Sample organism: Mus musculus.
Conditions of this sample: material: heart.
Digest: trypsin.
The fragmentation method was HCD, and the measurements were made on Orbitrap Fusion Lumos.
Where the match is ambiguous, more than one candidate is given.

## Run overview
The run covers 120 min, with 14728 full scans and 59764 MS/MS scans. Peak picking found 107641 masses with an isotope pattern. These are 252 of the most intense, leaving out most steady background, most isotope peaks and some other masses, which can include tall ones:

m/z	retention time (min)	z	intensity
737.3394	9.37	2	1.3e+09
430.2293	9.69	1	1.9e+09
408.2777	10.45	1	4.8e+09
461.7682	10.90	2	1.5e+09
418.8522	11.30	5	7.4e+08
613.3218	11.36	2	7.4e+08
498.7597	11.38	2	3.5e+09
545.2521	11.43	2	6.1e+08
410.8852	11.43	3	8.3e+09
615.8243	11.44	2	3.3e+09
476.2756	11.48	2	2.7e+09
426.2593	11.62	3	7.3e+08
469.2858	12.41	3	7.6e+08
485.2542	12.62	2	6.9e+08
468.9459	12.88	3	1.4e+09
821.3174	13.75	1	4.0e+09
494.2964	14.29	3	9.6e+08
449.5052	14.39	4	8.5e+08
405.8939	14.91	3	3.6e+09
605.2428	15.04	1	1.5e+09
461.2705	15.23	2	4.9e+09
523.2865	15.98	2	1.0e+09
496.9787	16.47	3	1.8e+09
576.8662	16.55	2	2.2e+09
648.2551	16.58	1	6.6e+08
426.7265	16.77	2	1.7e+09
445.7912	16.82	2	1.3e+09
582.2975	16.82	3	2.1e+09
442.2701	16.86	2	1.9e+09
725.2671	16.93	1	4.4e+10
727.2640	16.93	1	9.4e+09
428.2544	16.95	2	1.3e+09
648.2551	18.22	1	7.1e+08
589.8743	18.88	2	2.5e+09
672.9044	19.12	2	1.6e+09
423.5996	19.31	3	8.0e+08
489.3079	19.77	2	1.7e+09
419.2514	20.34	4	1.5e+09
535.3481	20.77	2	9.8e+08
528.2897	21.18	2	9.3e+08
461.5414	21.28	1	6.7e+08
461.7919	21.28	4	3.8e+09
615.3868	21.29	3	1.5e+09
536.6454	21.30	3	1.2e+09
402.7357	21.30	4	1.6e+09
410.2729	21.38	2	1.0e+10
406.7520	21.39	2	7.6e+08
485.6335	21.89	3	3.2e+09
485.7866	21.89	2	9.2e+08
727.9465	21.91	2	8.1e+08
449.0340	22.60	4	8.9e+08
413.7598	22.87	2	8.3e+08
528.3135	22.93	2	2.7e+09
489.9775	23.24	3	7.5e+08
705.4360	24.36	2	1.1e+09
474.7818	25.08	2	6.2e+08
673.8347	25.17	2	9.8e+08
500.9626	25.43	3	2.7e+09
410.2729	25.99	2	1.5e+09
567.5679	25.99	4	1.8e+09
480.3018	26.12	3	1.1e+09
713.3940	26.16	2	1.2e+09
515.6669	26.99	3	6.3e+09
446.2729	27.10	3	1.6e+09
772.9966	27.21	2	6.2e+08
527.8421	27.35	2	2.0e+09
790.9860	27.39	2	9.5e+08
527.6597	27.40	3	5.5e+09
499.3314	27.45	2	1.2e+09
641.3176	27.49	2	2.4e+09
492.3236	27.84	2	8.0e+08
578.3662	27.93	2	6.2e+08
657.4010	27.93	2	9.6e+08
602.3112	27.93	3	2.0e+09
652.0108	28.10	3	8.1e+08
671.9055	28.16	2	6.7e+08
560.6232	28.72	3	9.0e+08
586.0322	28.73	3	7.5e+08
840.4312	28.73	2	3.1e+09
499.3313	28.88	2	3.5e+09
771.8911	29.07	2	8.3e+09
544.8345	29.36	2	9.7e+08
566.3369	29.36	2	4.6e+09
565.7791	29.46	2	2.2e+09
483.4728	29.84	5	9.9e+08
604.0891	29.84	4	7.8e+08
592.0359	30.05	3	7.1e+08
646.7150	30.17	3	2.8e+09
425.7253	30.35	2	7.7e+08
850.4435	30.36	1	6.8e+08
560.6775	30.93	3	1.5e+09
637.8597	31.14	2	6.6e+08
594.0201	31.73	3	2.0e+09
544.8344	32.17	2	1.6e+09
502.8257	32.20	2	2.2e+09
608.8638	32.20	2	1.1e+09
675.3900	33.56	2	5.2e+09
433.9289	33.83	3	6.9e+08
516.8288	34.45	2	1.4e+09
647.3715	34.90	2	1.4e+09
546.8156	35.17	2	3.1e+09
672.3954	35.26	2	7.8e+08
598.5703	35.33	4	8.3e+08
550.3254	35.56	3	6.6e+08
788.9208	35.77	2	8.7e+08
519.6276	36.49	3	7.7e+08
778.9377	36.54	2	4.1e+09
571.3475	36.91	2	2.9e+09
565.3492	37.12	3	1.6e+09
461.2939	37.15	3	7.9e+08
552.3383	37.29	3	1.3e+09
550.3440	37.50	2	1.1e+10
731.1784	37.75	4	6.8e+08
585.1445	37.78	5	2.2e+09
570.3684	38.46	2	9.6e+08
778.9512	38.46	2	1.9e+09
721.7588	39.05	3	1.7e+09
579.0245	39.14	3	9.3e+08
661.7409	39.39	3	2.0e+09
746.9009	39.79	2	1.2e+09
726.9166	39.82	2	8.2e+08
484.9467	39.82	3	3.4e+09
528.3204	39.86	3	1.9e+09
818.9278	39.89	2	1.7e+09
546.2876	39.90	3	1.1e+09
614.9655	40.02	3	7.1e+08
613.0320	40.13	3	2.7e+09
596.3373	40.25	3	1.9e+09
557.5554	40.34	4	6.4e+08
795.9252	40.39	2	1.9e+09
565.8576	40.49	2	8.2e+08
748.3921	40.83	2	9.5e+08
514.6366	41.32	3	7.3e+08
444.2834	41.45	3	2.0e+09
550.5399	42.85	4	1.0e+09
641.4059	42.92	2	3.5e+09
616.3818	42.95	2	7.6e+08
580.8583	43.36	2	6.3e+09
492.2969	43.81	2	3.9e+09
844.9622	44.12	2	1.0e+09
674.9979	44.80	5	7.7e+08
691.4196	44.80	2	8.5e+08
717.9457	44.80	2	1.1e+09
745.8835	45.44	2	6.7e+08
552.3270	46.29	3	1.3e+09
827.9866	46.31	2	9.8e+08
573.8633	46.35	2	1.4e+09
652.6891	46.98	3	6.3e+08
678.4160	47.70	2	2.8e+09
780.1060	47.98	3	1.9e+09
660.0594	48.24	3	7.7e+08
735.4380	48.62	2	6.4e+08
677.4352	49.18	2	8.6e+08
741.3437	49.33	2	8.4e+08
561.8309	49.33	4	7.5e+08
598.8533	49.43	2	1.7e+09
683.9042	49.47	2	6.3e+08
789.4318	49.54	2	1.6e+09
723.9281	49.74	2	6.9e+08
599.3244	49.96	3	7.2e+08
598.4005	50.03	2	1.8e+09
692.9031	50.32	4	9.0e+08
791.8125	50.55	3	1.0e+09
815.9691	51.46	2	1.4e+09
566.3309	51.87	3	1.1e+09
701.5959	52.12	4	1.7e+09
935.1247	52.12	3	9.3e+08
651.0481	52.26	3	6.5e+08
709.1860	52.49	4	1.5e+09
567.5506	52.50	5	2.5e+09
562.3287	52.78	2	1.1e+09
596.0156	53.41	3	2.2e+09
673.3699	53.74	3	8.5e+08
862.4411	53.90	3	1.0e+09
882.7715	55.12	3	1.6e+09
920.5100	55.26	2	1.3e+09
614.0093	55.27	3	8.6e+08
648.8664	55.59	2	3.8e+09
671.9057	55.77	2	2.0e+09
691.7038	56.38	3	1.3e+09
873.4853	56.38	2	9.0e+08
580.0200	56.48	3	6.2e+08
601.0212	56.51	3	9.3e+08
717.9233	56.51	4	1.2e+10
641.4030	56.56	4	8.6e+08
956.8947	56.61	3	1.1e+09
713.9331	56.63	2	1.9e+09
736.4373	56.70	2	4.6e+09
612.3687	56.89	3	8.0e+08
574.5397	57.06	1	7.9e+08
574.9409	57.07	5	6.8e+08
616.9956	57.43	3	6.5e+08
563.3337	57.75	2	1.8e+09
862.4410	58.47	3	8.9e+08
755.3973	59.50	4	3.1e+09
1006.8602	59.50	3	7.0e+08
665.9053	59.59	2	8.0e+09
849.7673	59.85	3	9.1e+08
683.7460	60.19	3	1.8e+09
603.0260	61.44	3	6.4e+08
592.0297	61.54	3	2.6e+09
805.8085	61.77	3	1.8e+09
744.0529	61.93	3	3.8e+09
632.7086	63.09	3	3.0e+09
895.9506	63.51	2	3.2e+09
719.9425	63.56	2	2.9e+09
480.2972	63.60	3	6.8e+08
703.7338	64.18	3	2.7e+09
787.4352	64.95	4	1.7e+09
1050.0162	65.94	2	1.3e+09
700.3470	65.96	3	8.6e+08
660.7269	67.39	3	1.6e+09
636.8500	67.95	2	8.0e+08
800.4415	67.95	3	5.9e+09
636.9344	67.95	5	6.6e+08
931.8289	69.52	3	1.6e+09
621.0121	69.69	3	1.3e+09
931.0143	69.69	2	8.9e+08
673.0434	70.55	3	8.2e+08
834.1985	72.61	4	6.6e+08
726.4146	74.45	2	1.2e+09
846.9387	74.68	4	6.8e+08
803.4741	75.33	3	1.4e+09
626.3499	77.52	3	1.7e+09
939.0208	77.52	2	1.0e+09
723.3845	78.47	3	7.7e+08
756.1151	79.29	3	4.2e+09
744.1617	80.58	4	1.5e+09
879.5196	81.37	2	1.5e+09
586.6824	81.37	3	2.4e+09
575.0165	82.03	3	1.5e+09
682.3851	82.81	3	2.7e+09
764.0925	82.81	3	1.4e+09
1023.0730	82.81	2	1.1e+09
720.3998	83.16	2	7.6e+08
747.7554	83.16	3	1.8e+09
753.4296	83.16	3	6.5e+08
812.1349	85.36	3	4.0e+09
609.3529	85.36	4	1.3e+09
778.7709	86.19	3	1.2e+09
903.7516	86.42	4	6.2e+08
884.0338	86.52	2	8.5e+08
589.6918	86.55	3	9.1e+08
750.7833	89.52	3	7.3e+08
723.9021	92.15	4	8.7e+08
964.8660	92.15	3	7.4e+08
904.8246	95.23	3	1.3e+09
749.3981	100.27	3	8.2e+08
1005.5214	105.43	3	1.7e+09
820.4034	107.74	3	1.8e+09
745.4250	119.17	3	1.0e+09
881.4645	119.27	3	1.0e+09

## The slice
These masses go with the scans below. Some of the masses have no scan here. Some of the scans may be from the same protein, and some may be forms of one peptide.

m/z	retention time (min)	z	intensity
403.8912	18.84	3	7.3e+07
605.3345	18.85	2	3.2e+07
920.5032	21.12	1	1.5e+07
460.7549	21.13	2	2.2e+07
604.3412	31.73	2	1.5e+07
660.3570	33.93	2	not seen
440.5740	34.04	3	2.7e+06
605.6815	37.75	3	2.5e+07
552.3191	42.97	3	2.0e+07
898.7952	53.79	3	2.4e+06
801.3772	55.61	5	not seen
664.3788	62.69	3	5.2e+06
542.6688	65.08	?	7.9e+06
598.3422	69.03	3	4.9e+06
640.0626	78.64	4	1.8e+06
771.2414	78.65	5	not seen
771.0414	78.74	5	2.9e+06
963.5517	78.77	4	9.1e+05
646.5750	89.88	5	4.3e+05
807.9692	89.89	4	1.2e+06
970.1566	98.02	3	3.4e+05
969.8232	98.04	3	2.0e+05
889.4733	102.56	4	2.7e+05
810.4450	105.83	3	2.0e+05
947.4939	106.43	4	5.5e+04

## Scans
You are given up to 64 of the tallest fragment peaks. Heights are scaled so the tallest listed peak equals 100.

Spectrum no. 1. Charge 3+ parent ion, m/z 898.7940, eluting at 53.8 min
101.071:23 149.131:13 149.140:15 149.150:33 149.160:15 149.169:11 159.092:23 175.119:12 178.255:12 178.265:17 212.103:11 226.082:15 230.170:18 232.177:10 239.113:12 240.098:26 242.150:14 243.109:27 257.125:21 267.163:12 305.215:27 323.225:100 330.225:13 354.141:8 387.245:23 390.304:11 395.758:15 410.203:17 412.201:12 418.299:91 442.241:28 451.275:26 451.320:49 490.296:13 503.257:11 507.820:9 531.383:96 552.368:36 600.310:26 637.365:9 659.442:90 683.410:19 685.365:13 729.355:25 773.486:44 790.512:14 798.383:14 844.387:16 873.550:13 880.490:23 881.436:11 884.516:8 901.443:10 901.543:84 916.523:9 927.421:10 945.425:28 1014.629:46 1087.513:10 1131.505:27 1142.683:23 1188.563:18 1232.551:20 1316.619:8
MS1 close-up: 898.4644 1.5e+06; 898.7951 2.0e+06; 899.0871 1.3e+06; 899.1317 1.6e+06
Peak labels: 175.119 = y1 +R, 418.299 = b1 +[TMTpro]-L, 531.383 = b2 +L, 659.442 = b3 +Q, 773.486 = b4 +N, 901.543 = b5 +Q, 1014.629 = b6 +I, 1142.683 = b7 +Q, 442.241 = y4-CH4SO, 600.310 = y6-CH4SO, 729.355 = y7-CH4SO, 945.425 = y9-CH4SO, 1131.505 = y10-CH4SO, 1232.551 = y11-CH4SO, 884.516 = b5-NH3, 390.304 = a1, 873.550 = a5, 101.071 = imm. Q, 159.092 = imm. W, 305.215 = whole tag
Call: [TMTpro]-LLQNQIQQQTWTDEGTPSM[Oxidation]R (prob. 90%)
From: Leucyl-cystinyl aminopeptidase (Lnpep, Q8C129)

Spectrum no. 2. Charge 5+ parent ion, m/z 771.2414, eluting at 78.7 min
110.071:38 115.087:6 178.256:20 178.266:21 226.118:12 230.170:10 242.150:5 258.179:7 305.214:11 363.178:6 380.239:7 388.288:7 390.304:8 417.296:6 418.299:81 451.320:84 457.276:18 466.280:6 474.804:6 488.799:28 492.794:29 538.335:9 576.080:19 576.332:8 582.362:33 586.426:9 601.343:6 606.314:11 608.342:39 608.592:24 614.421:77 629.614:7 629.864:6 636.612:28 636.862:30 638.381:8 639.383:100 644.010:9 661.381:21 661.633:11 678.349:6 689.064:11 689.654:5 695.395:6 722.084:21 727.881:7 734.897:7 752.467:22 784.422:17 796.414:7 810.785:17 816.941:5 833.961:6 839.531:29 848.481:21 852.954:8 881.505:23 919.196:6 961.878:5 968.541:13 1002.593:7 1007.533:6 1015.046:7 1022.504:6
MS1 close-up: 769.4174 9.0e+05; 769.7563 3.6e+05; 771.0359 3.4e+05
Peak labels: 451.320 = y1 +K[TMTpro], 582.362 = y2 +M, 639.383 = y3 +G, 752.467 = y4 +L, 881.505 = y5 +E, 968.541 = y6 +S, 418.299 = b1 +[TMTpro]-I, 614.421 = b3 +PV, 839.531 = b5 +PQ, 488.799 = b6++ +H, 538.335 = b7++ +V, 695.395 = b10++ +AQD, 816.941 = b12++ +QD, 689.064 = b13+++ +K[TMTpro], 722.084 = b14+++ +V, 810.785 = b16+++ +HE, 848.481 = b17+++ +L, 919.196 = b19+++ +VL, 961.878 = b20+++ +Q, 390.304 = a1, 586.426 = a3, 226.118 = int. PQ, 242.150 = int. LQ, 363.178 = int. PQH, 110.071 = imm. H, 305.214 = whole tag
Call: [TMTpro]-IPVPQHVAQDQDK[TMTpro]VHELVLQSELGMK[TMTpro] as its M+1 isotope (prob. 98%)
From: Probable leucine--tRNA ligase, mitochondrial (Lars2, Q8VDC0)

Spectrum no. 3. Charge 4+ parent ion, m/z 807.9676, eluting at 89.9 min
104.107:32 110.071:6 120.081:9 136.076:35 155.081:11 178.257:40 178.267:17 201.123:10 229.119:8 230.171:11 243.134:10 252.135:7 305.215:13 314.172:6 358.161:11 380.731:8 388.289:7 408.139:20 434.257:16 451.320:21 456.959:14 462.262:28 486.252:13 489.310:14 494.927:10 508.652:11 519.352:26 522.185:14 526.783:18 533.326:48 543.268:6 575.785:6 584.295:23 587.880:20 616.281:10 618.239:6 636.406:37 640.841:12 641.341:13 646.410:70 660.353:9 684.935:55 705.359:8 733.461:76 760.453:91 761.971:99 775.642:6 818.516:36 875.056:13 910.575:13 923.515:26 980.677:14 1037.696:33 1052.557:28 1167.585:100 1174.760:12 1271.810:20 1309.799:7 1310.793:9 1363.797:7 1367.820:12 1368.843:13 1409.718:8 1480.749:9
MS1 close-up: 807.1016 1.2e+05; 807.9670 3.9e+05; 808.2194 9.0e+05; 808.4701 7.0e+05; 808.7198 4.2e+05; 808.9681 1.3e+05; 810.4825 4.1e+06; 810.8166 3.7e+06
Peak labels: 451.320 = y1 +K[TMTpro], 980.677 = y3 +PK[TMTpro], 1037.696 = y4 +G, 519.352 = y4++, 1174.760 = y5 +H, 587.880 = y5++, 1271.810 = y6 +P, 636.406 = y6++, 684.935 = y7++ +P, 456.959 = y7+++, 733.461 = y8++ +P, 489.310 = y8+++, 761.971 = y9++ +G, 818.516 = y10++ +I, 875.056 = y11++ +L, 910.575 = y12++ +A, 434.257 = b1 +[TMTpro]-E, 533.326 = b2 +V, 646.410 = b3 +I, 760.453 = b4 +N, 923.515 = b5 +Y, 1052.557 = b6 +E, 1167.585 = b7 +D, 1409.718 = b9 +IE, 1480.749 = b10 +A, 155.081 = int. GP, 201.123 = int. DI-CO, 229.119 = int. DI, 243.134 = int. IE, 252.135 = int. GPP, 314.172 = int. IEA, 358.161 = int. EDI, 408.139 = int. YED, 522.185 = int. NYED, 110.071 = imm. H, 136.076 = imm. Y, 305.215 = whole tag
Call: [TMTpro]-EVINYEDIEALIGPPPHGPK[TMTpro]K[TMTpro] (prob. 99%)
From: Mitochondrial inner membrane m-AAA protease component paraplegin (Spg7, Q3ULF4)

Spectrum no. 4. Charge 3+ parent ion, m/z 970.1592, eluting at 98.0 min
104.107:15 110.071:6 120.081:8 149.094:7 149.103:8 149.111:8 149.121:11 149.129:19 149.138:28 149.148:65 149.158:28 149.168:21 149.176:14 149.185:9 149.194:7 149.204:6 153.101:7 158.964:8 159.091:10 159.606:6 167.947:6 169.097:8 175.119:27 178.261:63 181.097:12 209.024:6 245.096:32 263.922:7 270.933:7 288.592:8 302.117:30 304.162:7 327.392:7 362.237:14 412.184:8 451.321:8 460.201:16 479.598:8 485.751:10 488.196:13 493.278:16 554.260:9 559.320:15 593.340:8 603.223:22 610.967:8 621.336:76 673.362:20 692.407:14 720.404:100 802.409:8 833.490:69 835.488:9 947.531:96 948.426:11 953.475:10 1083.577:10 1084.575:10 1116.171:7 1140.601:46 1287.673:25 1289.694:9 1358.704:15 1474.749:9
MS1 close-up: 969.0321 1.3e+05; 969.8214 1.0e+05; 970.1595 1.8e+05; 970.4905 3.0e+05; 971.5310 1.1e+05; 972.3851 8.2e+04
Peak labels: 175.119 = y1 +R, 304.162 = y2 +E, 559.320 = y5 +AAI, 673.362 = y6 +N, 802.409 = y7 +E, 485.751 = y9++ +PA, 1083.577 = y10 +L, 1140.601 = y11 +G, 1287.673 = y12 +F, 1358.704 = y13 +A, 362.237 = b1 +[TMTpro]-G, 493.278 = b2 +M, 621.336 = b3 +Q, 720.404 = b4 +V, 833.490 = b5 +I, 947.531 = b6 +N, 953.475 = y9-NH3, 593.340 = a3, 692.407 = a4, 169.097 = int. PA, 245.096 = int. PM[Oxidation], 302.117 = int. PM[Oxidation]G, 412.184 = int. PAEN, 488.196 = int. PM[Oxidation]GW, 554.260 = int. PAENAA, 603.223 = int. PM[Oxidation]GWD, 120.081 = imm. F, 159.091 = imm. W, 1084.575 = y10 iso1
Call: [TMTpro]-GMQVINPM[Oxidation]GWDAFGLPAENAAIER as its M+1 isotope (prob. 75%) / [TMTpro]-GMQVINPMGW[Oxidation]DAFGLPAENAAIER as its M+1 isotope (prob. 20%) / [TMTpro]-GMQVINP[Oxidation]MGWDAFGLPAENAAIER as its M+1 isotope (prob. 5%)
Same sequence; the site is what is uncertain.
From: Probable leucine--tRNA ligase, mitochondrial (Lars2, Q8VDC0)

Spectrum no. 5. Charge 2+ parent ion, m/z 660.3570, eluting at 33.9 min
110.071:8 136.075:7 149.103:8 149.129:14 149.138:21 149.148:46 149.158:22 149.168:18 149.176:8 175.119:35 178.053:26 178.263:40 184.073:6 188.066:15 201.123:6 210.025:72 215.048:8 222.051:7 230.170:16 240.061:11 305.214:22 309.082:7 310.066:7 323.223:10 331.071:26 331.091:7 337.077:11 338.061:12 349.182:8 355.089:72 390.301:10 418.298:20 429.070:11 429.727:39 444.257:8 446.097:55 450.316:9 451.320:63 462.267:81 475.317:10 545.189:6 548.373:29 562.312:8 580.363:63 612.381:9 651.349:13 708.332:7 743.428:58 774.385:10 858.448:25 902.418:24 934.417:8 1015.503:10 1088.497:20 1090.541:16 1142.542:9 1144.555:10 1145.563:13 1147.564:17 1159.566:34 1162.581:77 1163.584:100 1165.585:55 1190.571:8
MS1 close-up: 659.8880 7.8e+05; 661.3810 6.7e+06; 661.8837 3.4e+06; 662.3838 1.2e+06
Peak labels: 175.119 = y1 +R, 349.182 = y3 +SS, 462.267 = y4 +L, 708.332 = y6 +MD, 902.418 = y8 +GH, 418.298 = b1 +[TMTpro]-L, 475.317 = b2 +G, 612.381 = b3 +H, 743.428 = b4 +M, 858.448 = b5 +D, 429.727 = b5++, 444.257 = y4-H2O, 390.301 = a1, 651.349 = p-H2O++, 110.071 = imm. H, 305.214 = whole tag
Call: [TMTpro]-LGHMDLSSR (prob. 99%)
From: Leucyl-cystinyl aminopeptidase (Lnpep, Q8C129)

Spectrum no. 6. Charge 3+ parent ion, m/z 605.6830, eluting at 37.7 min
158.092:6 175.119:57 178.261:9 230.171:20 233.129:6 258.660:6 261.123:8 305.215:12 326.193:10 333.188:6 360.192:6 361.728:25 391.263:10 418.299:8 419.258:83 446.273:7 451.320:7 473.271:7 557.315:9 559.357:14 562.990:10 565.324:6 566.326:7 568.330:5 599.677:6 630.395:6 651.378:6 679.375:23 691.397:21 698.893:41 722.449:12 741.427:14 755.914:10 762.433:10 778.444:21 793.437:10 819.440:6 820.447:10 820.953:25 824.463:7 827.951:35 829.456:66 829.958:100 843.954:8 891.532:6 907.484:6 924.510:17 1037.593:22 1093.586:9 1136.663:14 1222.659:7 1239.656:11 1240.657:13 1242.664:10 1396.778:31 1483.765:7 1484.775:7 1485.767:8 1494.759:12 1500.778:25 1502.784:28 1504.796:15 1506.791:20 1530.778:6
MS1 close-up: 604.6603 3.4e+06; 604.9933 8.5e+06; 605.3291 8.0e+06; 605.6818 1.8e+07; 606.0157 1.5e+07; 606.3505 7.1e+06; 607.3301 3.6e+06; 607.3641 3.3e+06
Peak labels: 175.119 = y1 +R, 722.449 = y3 +K[TMTpro]D, 361.728 = y3++, 924.510 = y5 +SD, 1037.593 = y6 +L, 1136.663 = y7 +V, 1396.778 = y9 +PY, 698.893 = y9++, 419.258 = b1 +[TMTpro]-N, 679.375 = b3 +PY, 778.444 = b4 +V, 891.532 = b5 +L, 1093.586 = b7 +SD, 158.092 = y1-NH3, 820.447 = y4-NH3, 907.484 = y5-NH3, 391.263 = a1, 651.378 = a3, 599.677 = p-H2O+++, 233.129 = int. PY-CO, 261.123 = int. PY, 360.192 = int. PYV, 305.215 = whole tag
Call: [TMTpro]-NPYVLSDK[TMTpro]DR (prob. 99%)
From: Leucyl-cystinyl aminopeptidase (Lnpep, Q8C129)

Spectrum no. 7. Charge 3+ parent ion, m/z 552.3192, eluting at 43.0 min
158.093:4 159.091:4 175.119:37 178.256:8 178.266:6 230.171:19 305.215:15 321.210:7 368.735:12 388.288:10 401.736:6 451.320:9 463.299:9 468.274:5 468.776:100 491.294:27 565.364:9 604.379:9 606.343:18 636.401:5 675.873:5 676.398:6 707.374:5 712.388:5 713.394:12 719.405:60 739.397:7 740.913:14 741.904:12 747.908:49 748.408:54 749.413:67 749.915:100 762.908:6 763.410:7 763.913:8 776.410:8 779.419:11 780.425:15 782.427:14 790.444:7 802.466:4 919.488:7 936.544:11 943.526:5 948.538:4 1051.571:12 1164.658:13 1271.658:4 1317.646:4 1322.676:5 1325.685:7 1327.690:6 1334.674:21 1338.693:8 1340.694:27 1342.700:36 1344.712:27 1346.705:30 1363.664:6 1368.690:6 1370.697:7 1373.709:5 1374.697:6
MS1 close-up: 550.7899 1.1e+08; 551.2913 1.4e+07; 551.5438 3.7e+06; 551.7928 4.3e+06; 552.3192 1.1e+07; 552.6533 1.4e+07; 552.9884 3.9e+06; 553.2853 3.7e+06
Peak labels: 175.119 = y1 +R, 368.735 = y3++ +K[TMTpro]E, 936.544 = y5 +AE, 468.776 = y5++, 1051.571 = y6 +D, 1164.658 = y7 +I, 491.294 = b1 +[TMTpro]-W, 604.379 = b2 +I, 719.405 = b3 +D, 790.444 = b4 +A, 919.488 = b5 +E, 676.398 = b6++ +K[TMTpro], 740.913 = b7++ +E, 158.093 = y1-NH3, 463.299 = a1, 159.091 = imm. W, 305.215 = whole tag
Call: [TMTpro]-WIDAEK[TMTpro]ER (prob. 99%)
From: Mitochondrial inner membrane m-AAA protease component paraplegin (Spg7, Q3ULF4)

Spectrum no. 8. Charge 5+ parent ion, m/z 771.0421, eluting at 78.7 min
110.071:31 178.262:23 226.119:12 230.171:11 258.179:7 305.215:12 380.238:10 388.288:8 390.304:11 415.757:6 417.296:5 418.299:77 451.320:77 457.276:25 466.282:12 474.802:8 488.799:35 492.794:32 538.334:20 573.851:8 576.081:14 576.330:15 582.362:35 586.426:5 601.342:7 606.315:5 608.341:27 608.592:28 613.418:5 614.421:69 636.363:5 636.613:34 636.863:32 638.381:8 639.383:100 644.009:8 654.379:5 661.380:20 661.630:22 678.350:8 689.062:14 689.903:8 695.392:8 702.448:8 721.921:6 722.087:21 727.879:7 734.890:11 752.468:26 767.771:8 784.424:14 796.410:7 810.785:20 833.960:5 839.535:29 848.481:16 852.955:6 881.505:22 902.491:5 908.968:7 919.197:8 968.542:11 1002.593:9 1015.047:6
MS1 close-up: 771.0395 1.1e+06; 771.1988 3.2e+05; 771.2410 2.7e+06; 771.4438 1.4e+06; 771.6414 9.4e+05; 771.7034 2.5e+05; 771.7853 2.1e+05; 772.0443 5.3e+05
Peak labels: 451.320 = y1 +K[TMTpro], 582.362 = y2 +M, 639.383 = y3 +G, 752.468 = y4 +L, 881.505 = y5 +E, 968.542 = y6 +S, 902.491 = y18+++, 418.299 = b1 +[TMTpro]-I, 614.421 = b3 +PV, 839.535 = b5 +PQ, 488.799 = b6++ +H, 538.334 = b7++ +V, 573.851 = b8++ +A, 695.392 = b10++ +QD, 689.062 = b13+++ +QDK[TMTpro], 722.087 = b14+++ +V, 767.771 = b15+++ +H, 810.785 = b16+++ +E, 848.481 = b17+++ +L, 919.197 = b19+++ +VL, 390.304 = a1, 586.426 = a3, 226.119 = int. PQ, 110.071 = imm. H, 305.215 = whole tag
Call: [TMTpro]-IPVPQHVAQDQDK[TMTpro]VHELVLQSELGMK[TMTpro] (prob. 99%)
From: Probable leucine--tRNA ligase, mitochondrial (Lars2, Q8VDC0)

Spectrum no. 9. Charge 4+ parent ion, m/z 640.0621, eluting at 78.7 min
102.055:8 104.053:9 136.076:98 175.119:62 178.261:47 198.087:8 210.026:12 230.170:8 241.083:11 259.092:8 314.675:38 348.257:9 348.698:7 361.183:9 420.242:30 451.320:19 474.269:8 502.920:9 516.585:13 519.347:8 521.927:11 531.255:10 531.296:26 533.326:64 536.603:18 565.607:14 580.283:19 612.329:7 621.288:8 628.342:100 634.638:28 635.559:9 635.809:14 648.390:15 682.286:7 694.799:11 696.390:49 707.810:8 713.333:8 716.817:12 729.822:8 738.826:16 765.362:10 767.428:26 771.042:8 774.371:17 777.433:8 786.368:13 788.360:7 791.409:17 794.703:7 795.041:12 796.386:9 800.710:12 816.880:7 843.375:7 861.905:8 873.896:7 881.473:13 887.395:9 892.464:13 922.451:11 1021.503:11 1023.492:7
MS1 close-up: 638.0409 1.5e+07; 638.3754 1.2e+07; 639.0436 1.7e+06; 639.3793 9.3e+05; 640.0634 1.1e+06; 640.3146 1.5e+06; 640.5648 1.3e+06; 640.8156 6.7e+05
Peak labels: nothing assigned
Call: no reliable match

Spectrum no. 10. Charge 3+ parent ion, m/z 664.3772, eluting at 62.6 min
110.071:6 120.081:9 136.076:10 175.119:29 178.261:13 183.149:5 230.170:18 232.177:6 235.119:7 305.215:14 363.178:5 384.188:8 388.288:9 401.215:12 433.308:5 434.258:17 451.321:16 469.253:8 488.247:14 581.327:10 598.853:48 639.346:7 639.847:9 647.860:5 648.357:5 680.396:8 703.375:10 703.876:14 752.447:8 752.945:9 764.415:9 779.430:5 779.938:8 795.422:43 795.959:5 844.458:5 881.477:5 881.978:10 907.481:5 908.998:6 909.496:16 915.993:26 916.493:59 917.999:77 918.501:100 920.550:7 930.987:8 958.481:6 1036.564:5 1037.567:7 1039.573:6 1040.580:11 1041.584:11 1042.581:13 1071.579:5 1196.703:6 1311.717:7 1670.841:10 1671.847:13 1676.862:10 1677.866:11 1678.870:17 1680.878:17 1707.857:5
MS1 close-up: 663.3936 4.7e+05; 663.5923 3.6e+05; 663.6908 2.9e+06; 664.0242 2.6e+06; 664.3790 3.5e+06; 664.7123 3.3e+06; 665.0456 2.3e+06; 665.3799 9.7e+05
Peak labels: 175.119 = y1 +R, 401.215 = y3 +PE, 488.247 = y4 +S, 920.550 = y5 +K[TMTpro], 1196.703 = y7 +YL, 598.853 = y7++, 1311.717 = y8 +D, 779.430 = y10++ +FV, 434.258 = b1 +[TMTpro]-E, 581.327 = b2 +F, 680.396 = b3 +V, 795.422 = b4 +D, 958.481 = b5 +Y, 1071.579 = b6 +L, 752.447 = b7++ +K[TMTpro], 795.959 = b8++ +S, 908.998 = b10++ +PE, 384.188 = y3-NH3, 120.081 = imm. F, 136.076 = imm. Y, 305.215 = whole tag, 752.945 = b7++ iso1, 779.938 = y10++ iso1
Call: [TMTpro]-EFVDYLK[TMTpro]SPER (prob. 99%)
From: Mitochondrial inner membrane m-AAA protease component paraplegin (Spg7, Q3ULF4)

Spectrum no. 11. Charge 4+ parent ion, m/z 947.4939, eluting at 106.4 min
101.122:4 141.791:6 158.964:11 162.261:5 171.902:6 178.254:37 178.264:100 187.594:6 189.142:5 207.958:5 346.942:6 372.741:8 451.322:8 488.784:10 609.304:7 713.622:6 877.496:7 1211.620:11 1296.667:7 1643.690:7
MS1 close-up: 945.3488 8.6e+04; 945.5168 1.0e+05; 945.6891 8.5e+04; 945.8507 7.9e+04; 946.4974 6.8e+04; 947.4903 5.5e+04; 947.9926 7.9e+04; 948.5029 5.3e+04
Peak labels: nothing assigned
Call: no reliable match

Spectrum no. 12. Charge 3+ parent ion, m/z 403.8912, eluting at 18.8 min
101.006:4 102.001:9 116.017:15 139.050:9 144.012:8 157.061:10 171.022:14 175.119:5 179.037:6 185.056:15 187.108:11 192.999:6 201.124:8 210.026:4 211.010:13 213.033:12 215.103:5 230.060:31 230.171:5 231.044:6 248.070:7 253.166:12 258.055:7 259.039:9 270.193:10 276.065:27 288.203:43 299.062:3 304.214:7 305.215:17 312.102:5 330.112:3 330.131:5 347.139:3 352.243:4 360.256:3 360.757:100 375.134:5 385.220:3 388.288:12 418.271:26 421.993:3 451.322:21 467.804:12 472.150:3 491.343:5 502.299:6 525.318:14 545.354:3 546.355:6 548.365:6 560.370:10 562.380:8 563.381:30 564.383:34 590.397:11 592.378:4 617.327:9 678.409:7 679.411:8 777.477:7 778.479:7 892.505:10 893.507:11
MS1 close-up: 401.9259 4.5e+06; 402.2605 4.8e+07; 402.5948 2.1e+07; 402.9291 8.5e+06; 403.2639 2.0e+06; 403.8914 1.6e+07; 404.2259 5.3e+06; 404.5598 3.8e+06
Peak labels: 451.322 = y1 +K[TMTpro], 304.214 = y2++ +R, 360.757 = y3++ +I, 418.271 = y4++ +D, 467.804 = y5++ +V, 525.318 = y6++ +D, 276.065 = b2 +C[Carbamidomethyl]D, 375.134 = b3 +V, 590.397 = y2-NH3, 352.243 = y3-NH3++, 258.055 = b2-H2O, 472.150 = b4-H2O, 248.070 = a2, 347.139 = a3, 330.131 = int. DVD, 385.220 = int. DIR, 305.215 = whole tag
Call: C[Carbamidomethyl]DVDIRK[TMTpro] (prob. 99%)
From: Actin, cytoplasmic 2 (Actg1, P63260) (or a close relative)

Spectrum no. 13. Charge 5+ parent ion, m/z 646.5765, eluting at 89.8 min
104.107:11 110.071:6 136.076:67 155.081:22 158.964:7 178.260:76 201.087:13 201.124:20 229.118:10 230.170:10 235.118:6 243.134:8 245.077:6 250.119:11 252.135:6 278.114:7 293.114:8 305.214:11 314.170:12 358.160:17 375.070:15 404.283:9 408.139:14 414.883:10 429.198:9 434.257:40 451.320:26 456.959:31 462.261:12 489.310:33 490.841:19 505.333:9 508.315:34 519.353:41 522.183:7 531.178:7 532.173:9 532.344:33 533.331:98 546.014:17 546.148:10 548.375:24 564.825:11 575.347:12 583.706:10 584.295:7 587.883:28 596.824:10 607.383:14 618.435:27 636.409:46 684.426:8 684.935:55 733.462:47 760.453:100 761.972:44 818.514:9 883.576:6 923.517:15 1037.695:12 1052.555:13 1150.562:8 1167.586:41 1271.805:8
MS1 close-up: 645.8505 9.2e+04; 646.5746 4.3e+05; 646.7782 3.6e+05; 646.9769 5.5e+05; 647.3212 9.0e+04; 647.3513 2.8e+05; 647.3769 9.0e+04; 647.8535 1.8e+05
Same neutral mass as scan 3, in a different charge state and at about the same time. The peaks in common include that scan's y6, y6++, y7++, y7+++, y8++, y8+++, y9++ and y10++.
Peak labels: 451.320 = y1 +K[TMTpro], 490.841 = y3++ +PK[TMTpro], 1037.695 = y4 +G, 519.353 = y4++, 587.883 = y5++ +H, 1271.805 = y6 +P, 636.409 = y6++, 684.935 = y7++ +P, 456.959 = y7+++, 733.462 = y8++ +P, 489.310 = y8+++, 761.972 = y9++ +G, 508.315 = y9+++, 818.514 = y10++ +I, 546.014 = y10+++, 583.706 = y11+++ +L, 607.383 = y12+++ +A, 434.257 = b1 +[TMTpro]-E, 533.331 = b2 +V, 760.453 = b4 +IN, 923.517 = b5 +Y, 1052.555 = b6 +E, 1167.586 = b7 +D, 1150.562 = b7-NH3, 505.333 = a2, 155.081 = int. GP, 201.087 = int. EA, 201.124 = int. DI-CO, 229.118 = int. DI, 235.118 = int. PH, 243.134 = int. IE, 245.077 = int. ED, 250.119 = int. NY-CO, 252.135 = int. GPP, 278.114 = int. NY, 293.114 = int. YE, 314.170 = int. IEA, 358.160 = int. EDI, 408.139 = int. YED, 429.198 = int. DIEA, 522.183 = int. NYED, 110.071 = imm. H, 136.076 = imm. Y, 305.214 = whole tag
Call: [TMTpro]-EVINYEDIEALIGPPPHGPK[TMTpro]K[TMTpro] (prob. 99%)
From: Mitochondrial inner membrane m-AAA protease component paraplegin (Spg7, Q3ULF4)

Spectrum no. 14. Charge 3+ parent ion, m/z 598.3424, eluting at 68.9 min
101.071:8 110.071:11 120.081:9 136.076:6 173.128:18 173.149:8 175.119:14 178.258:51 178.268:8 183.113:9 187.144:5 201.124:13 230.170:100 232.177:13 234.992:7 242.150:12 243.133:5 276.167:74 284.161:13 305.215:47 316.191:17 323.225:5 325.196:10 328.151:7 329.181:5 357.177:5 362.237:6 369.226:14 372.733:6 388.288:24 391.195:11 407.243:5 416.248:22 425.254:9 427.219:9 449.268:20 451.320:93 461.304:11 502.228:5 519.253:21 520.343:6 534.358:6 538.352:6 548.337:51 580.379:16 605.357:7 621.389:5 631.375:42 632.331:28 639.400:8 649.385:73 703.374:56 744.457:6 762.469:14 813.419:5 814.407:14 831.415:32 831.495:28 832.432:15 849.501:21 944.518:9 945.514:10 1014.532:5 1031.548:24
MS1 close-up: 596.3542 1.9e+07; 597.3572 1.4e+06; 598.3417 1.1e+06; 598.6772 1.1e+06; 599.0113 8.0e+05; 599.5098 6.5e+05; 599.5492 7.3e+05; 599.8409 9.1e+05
Peak labels: 175.119 = y1 +R, 276.167 = y2 +T, 391.195 = y3 +D, 519.253 = y4 +Q, 632.331 = y5 +L, 703.374 = y6 +A, 944.518 = y8 +LQ, 1031.548 = y9 +S, 362.237 = b1 +[TMTpro]-G, 449.268 = b2 +S, 548.337 = b3 +V, 649.385 = b4 +T, 762.469 = b5 +I, 849.501 = b6 +S, 502.228 = y4-NH3, 813.419 = y7-H2O, 814.407 = y7-NH3, 1014.532 = y9-NH3, 631.375 = b4-H2O, 744.457 = b5-H2O, 831.495 = b6-H2O, 520.343 = a3, 621.389 = a4, 173.128 = int. VT-CO, 183.113 = int. VT-H2O, 201.124 = int. VT, 242.150 = int. LQ, 329.181 = int. SLQ, 357.177 = int. LQD, 101.071 = imm. Q, 305.215 = whole tag, 945.514 = y8 iso1
Call: [TMTpro]-GSVTISLQALQDTR (prob. 99%)
From: Leucyl-cystinyl aminopeptidase (Lnpep, Q8C129)

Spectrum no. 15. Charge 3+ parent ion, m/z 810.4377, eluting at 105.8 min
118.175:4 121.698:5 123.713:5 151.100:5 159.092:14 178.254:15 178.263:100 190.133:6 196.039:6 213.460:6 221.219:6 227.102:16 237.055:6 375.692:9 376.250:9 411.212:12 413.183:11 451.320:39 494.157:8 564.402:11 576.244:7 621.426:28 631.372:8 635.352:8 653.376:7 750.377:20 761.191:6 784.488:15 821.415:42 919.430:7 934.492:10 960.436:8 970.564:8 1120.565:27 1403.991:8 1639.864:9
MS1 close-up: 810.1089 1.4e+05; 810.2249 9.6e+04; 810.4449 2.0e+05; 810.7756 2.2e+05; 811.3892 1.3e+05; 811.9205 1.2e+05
Peak labels: 451.320 = y1 +K[TMTpro], 564.402 = y2 +I, 621.426 = y3 +G, 784.488 = y4 +Y, 970.564 = y5 +W, 376.250 = b1 +[TMTpro]-A, 635.352 = b3 +MQ, 750.377 = b4 +D, 821.415 = b5 +A, 934.492 = b6 +L, 1120.565 = b8 +AD, 227.102 = int. PE, 413.183 = int. PEW, 576.244 = int. PEWY, 159.092 = imm. W
Call: [TMTpro]-AMQDALADLPEWYGIK[TMTpro] (prob. 99%)
From: Probable leucine--tRNA ligase, mitochondrial (Lars2, Q8VDC0)

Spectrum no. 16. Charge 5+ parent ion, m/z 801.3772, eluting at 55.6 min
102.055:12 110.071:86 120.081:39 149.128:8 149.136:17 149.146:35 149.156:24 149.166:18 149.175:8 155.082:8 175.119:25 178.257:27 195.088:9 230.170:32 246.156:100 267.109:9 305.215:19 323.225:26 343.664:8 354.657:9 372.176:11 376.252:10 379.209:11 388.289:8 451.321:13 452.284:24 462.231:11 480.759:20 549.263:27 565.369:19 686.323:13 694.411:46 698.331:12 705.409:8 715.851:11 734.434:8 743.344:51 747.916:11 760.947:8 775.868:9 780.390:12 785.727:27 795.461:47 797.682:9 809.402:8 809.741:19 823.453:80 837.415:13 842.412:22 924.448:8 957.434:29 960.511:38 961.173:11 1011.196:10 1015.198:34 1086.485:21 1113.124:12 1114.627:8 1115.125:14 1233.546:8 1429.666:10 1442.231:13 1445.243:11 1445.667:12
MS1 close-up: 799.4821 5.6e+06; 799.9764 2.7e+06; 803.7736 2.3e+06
Peak labels: 175.119 = y1 +R, 246.156 = y2 +A, 462.231 = y4 +TD, 549.263 = y5 +S, 686.323 = y6 +H, 343.664 = y6++, 743.344 = y7 +G, 372.176 = y7++, 842.412 = y8 +V, 957.434 = y9 +D, 1086.485 = y10 +E, 1233.546 = y11 +F, 452.284 = b1 +[TMTpro]-F, 565.369 = b2 +L, 694.411 = b3 +E, 823.453 = b4 +E, 960.511 = b5 +H, 480.759 = b5++, 785.727 = b19+++, 809.402 = b20+++ +A, 795.461 = a4, 155.082 = int. PG, 195.088 = int. GH, 267.109 = int. EH, 102.055 = imm. E, 110.071 = imm. H, 120.081 = imm. F, 305.215 = whole tag, 809.741 = b20+++ iso1
Call: [TMTpro]-FLEEHPGGEEVLREQAGGDATENFEDVGHSTDAR (prob. 99%)
From: Cytochrome b5 (Cyb5a, P56395)

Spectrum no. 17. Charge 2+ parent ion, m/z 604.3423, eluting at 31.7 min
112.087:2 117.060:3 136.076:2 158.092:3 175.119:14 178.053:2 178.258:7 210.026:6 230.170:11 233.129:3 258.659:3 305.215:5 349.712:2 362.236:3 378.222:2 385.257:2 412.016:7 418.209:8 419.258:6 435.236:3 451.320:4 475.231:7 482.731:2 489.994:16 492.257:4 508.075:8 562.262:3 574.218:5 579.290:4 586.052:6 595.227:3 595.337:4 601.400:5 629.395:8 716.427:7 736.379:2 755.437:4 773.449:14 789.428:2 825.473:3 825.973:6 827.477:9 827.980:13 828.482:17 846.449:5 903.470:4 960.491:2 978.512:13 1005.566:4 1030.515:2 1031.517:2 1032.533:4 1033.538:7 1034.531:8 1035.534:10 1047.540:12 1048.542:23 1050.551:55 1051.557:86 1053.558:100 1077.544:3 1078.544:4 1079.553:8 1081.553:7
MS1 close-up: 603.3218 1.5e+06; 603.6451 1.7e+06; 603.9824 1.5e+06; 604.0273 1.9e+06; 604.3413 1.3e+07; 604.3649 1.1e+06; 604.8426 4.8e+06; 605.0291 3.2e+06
Peak labels: 175.119 = y1 +R, 435.236 = y3 +PY, 492.257 = y4 +G, 579.290 = y5 +S, 789.428 = y7 +PL, 846.449 = y8 +G, 362.236 = b1 +[TMTpro]-G, 419.258 = b2 +G, 629.395 = b4 +PL, 716.427 = b5 +S, 773.449 = b6 +G, 158.092 = y1-NH3, 418.209 = y3-NH3, 475.231 = y4-NH3, 562.262 = y5-NH3, 755.437 = b6-H2O, 601.400 = a4, 595.337 = p-H2O++, 112.087 = imm. R-NH3, 136.076 = imm. Y, 305.215 = whole tag
Call: [TMTpro]-GGPLSGPYR (prob. 99%)
From: Carbonic anhydrase 3 (Ca3, P16015)

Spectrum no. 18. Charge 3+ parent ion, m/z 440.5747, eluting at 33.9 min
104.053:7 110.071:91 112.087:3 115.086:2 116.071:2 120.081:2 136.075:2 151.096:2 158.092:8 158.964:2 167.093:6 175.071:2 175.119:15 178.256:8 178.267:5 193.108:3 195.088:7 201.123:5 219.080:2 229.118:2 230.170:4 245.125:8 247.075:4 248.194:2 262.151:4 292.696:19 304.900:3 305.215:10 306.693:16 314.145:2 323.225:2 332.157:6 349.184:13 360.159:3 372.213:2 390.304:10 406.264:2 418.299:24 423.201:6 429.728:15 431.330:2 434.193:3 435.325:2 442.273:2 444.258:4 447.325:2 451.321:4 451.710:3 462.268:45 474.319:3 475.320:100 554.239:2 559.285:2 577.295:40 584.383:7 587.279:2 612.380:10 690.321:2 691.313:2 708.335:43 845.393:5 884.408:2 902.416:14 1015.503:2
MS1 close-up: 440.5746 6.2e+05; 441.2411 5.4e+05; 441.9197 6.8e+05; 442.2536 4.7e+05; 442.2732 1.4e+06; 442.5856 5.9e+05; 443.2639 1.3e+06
Same neutral mass as scan 5, at another charge and at about the same time. Recurring here: that scan's b2, b3, b5++, y1, y3, y4, y6 and y8.
Peak labels: 175.119 = y1 +R, 262.151 = y2 +S, 349.184 = y3 +S, 462.268 = y4 +L, 577.295 = y5 +D, 708.335 = y6 +M, 845.393 = y7 +H, 423.201 = y7++, 902.416 = y8 +G, 451.710 = y8++, 418.299 = b1 +[TMTpro]-L, 475.320 = b2 +G, 612.380 = b3 +H, 306.693 = b3++, 372.213 = b4++ +M, 429.728 = b5++ +D, 158.092 = y1-NH3, 245.125 = y2-NH3, 332.157 = y3-NH3, 444.258 = y4-H2O, 559.285 = y5-H2O, 690.321 = y6-H2O, 691.313 = y6-NH3, 884.408 = y8-H2O, 390.304 = a1, 447.325 = a2, 584.383 = a3, 167.093 = int. GH-CO, 175.071 = int. SS, 195.088 = int. GH, 201.123 = int. LS, 219.080 = int. MD-CO, 229.118 = int. DL, 247.075 = int. MD, 360.159 = int. MDL, 104.053 = imm. M, 110.071 = imm. H, 112.087 = imm. R-NH3, 305.215 = whole tag
Call: [TMTpro]-LGHMDLSSR (prob. 99%)
From: Leucyl-cystinyl aminopeptidase (Lnpep, Q8C129)

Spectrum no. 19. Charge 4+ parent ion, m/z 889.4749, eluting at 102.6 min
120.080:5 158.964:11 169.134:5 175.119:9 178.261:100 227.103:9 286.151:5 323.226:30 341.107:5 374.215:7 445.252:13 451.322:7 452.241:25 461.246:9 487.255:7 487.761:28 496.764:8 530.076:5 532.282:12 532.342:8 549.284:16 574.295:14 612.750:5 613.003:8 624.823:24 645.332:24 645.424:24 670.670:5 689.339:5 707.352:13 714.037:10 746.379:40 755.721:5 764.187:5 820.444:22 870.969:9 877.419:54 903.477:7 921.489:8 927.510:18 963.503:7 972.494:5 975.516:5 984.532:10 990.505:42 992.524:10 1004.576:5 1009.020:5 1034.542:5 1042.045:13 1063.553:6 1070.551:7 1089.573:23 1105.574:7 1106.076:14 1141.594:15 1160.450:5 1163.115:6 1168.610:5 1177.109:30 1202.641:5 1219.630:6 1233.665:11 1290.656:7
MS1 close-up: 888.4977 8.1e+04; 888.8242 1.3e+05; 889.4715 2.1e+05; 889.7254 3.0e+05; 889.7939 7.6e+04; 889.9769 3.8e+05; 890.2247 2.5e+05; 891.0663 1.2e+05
Peak labels: nothing assigned
Call: unassigned

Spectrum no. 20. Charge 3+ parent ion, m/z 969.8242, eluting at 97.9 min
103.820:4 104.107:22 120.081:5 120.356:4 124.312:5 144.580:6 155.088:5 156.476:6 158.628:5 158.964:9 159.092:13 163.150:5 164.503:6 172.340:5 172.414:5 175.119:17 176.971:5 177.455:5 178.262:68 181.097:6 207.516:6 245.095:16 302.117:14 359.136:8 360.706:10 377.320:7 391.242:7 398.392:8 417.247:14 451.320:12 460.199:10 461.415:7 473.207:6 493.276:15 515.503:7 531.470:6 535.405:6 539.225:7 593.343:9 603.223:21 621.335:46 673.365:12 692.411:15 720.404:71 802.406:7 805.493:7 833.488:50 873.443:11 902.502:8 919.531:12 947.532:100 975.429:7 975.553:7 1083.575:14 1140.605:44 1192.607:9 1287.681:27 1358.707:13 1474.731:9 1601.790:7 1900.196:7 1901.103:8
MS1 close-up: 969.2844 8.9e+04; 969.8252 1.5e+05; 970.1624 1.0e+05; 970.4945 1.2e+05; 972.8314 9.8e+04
Peak labels: 175.119 = y1 +R, 417.247 = y3 +IE, 673.365 = y6 +NAA, 802.406 = y7 +E, 873.443 = y8 +A, 1083.575 = y10 +LP, 1140.605 = y11 +G, 1287.681 = y12 +F, 1358.707 = y13 +A, 493.276 = b2 +[TMTpro]-GM, 621.335 = b3 +Q, 720.404 = b4 +V, 833.488 = b5 +I, 947.532 = b6 +N, 593.343 = a3, 692.411 = a4, 805.493 = a5, 919.531 = a6, 245.095 = int. PM[Oxidation], 302.117 = int. PM[Oxidation]G, 359.136 = int. NPM[Oxidation], 603.223 = int. PM[Oxidation]GWD, 120.081 = imm. F, 159.092 = imm. W
Call: [TMTpro]-GMQVINPM[Oxidation]GWDAFGLPAENAAIER (prob. 99%)
From: Probable leucine--tRNA ligase, mitochondrial (Lars2, Q8VDC0)

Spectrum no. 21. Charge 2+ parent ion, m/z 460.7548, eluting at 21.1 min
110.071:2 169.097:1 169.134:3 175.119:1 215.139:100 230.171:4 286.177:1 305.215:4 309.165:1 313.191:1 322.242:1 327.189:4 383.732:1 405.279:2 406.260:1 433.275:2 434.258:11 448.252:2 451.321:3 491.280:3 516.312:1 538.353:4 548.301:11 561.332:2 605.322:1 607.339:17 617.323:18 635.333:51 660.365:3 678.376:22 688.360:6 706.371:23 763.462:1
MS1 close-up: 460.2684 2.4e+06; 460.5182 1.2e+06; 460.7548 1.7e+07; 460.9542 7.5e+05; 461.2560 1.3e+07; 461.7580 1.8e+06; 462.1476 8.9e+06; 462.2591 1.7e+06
Peak labels: 215.139 = y2 +PV, 286.177 = y3 +A, 434.258 = b1 +[TMTpro]-E, 491.280 = b2 +G, 548.301 = b3 +G, 635.333 = b4 +S, 706.371 = b5 +A, 617.323 = b4-H2O, 688.360 = b5-H2O, 406.260 = a1, 607.339 = a4, 678.376 = a5, 169.097 = int. AP, 305.215 = whole tag
Call: [TMTpro]-EGGSAPV (prob. 98%)
From: CD99 antigen (Cd99, Q8VCN6)

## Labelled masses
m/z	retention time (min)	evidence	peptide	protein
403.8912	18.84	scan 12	C[Carbamidomethyl]DVDIRK[TMTpro]	Actg1 (or a close relative)
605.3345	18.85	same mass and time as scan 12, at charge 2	C[Carbamidomethyl]DVDIRK[TMTpro]	Actg1 (or a close relative)
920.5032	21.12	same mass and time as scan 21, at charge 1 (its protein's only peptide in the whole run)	[TMTpro]-EGGSAPV	Cd99 (rests on one peptide)
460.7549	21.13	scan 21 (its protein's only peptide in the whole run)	[TMTpro]-EGGSAPV	Cd99 (rests on one peptide)
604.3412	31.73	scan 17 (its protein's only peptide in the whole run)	[TMTpro]-GGPLSGPYR	Ca3 (rests on one peptide)
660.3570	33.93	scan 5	[TMTpro]-LGHMDLSSR	Lnpep
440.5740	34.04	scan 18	[TMTpro]-LGHMDLSSR	Lnpep
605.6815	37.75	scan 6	[TMTpro]-NPYVLSDK[TMTpro]DR	Lnpep
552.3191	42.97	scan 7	[TMTpro]-WIDAEK[TMTpro]ER	Spg7
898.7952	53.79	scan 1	[TMTpro]-LLQNQIQQQTWTDEGTPSM[Oxidation]R	Lnpep
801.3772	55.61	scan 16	[TMTpro]-FLEEHPGGEEVLREQAGGDATENFEDVGHSTDAR	Cyb5a
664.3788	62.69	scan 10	[TMTpro]-EFVDYLK[TMTpro]SPER	Spg7
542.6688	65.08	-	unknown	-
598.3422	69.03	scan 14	[TMTpro]-GSVTISLQALQDTR	Lnpep
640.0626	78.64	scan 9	unknown	-
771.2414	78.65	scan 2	[TMTpro]-IPVPQHVAQDQDK[TMTpro]VHELVLQSELGMK[TMTpro] as its M+1 isotope	Lars2
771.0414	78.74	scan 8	[TMTpro]-IPVPQHVAQDQDK[TMTpro]VHELVLQSELGMK[TMTpro]	Lars2
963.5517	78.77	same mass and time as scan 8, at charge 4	[TMTpro]-IPVPQHVAQDQDK[TMTpro]VHELVLQSELGMK[TMTpro]	Lars2
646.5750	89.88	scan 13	[TMTpro]-EVINYEDIEALIGPPPHGPK[TMTpro]K[TMTpro]	Spg7
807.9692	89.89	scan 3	[TMTpro]-EVINYEDIEALIGPPPHGPK[TMTpro]K[TMTpro]	Spg7
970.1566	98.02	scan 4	[TMTpro]-GMQVINPM[Oxidation]GWDAFGLPAENAAIER as its M+1 isotope (site uncertain)	Lars2
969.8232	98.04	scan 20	[TMTpro]-GMQVINPM[Oxidation]GWDAFGLPAENAAIER	Lars2
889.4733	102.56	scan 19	unknown	-
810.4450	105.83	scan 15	[TMTpro]-AMQDALADLPEWYGIK[TMTpro]	Lars2
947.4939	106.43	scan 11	unknown	-

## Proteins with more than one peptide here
- Scans 1, 5, 6, 14 and 18: 4 peptides of Leucyl-cystinyl aminopeptidase (Lnpep, Q8C129). These scans cover residues 192-205, 719-728, 782-790 and 798-817 of its 1025 residues.
- Scans 2, 4, 8, 15 and 20: 3 peptides of Probable leucine--tRNA ligase, mitochondrial (Lars2, Q8VDC0). These scans cover residues 118-141, 250-265 and 852-877 of its 902 residues.
- Scans 3, 7, 10 and 13: 3 peptides of Mitochondrial inner membrane m-AAA protease component paraplegin (Spg7, Q3ULF4). These scans cover residues 323-333, 736-756 and 763-770 of its 781 residues.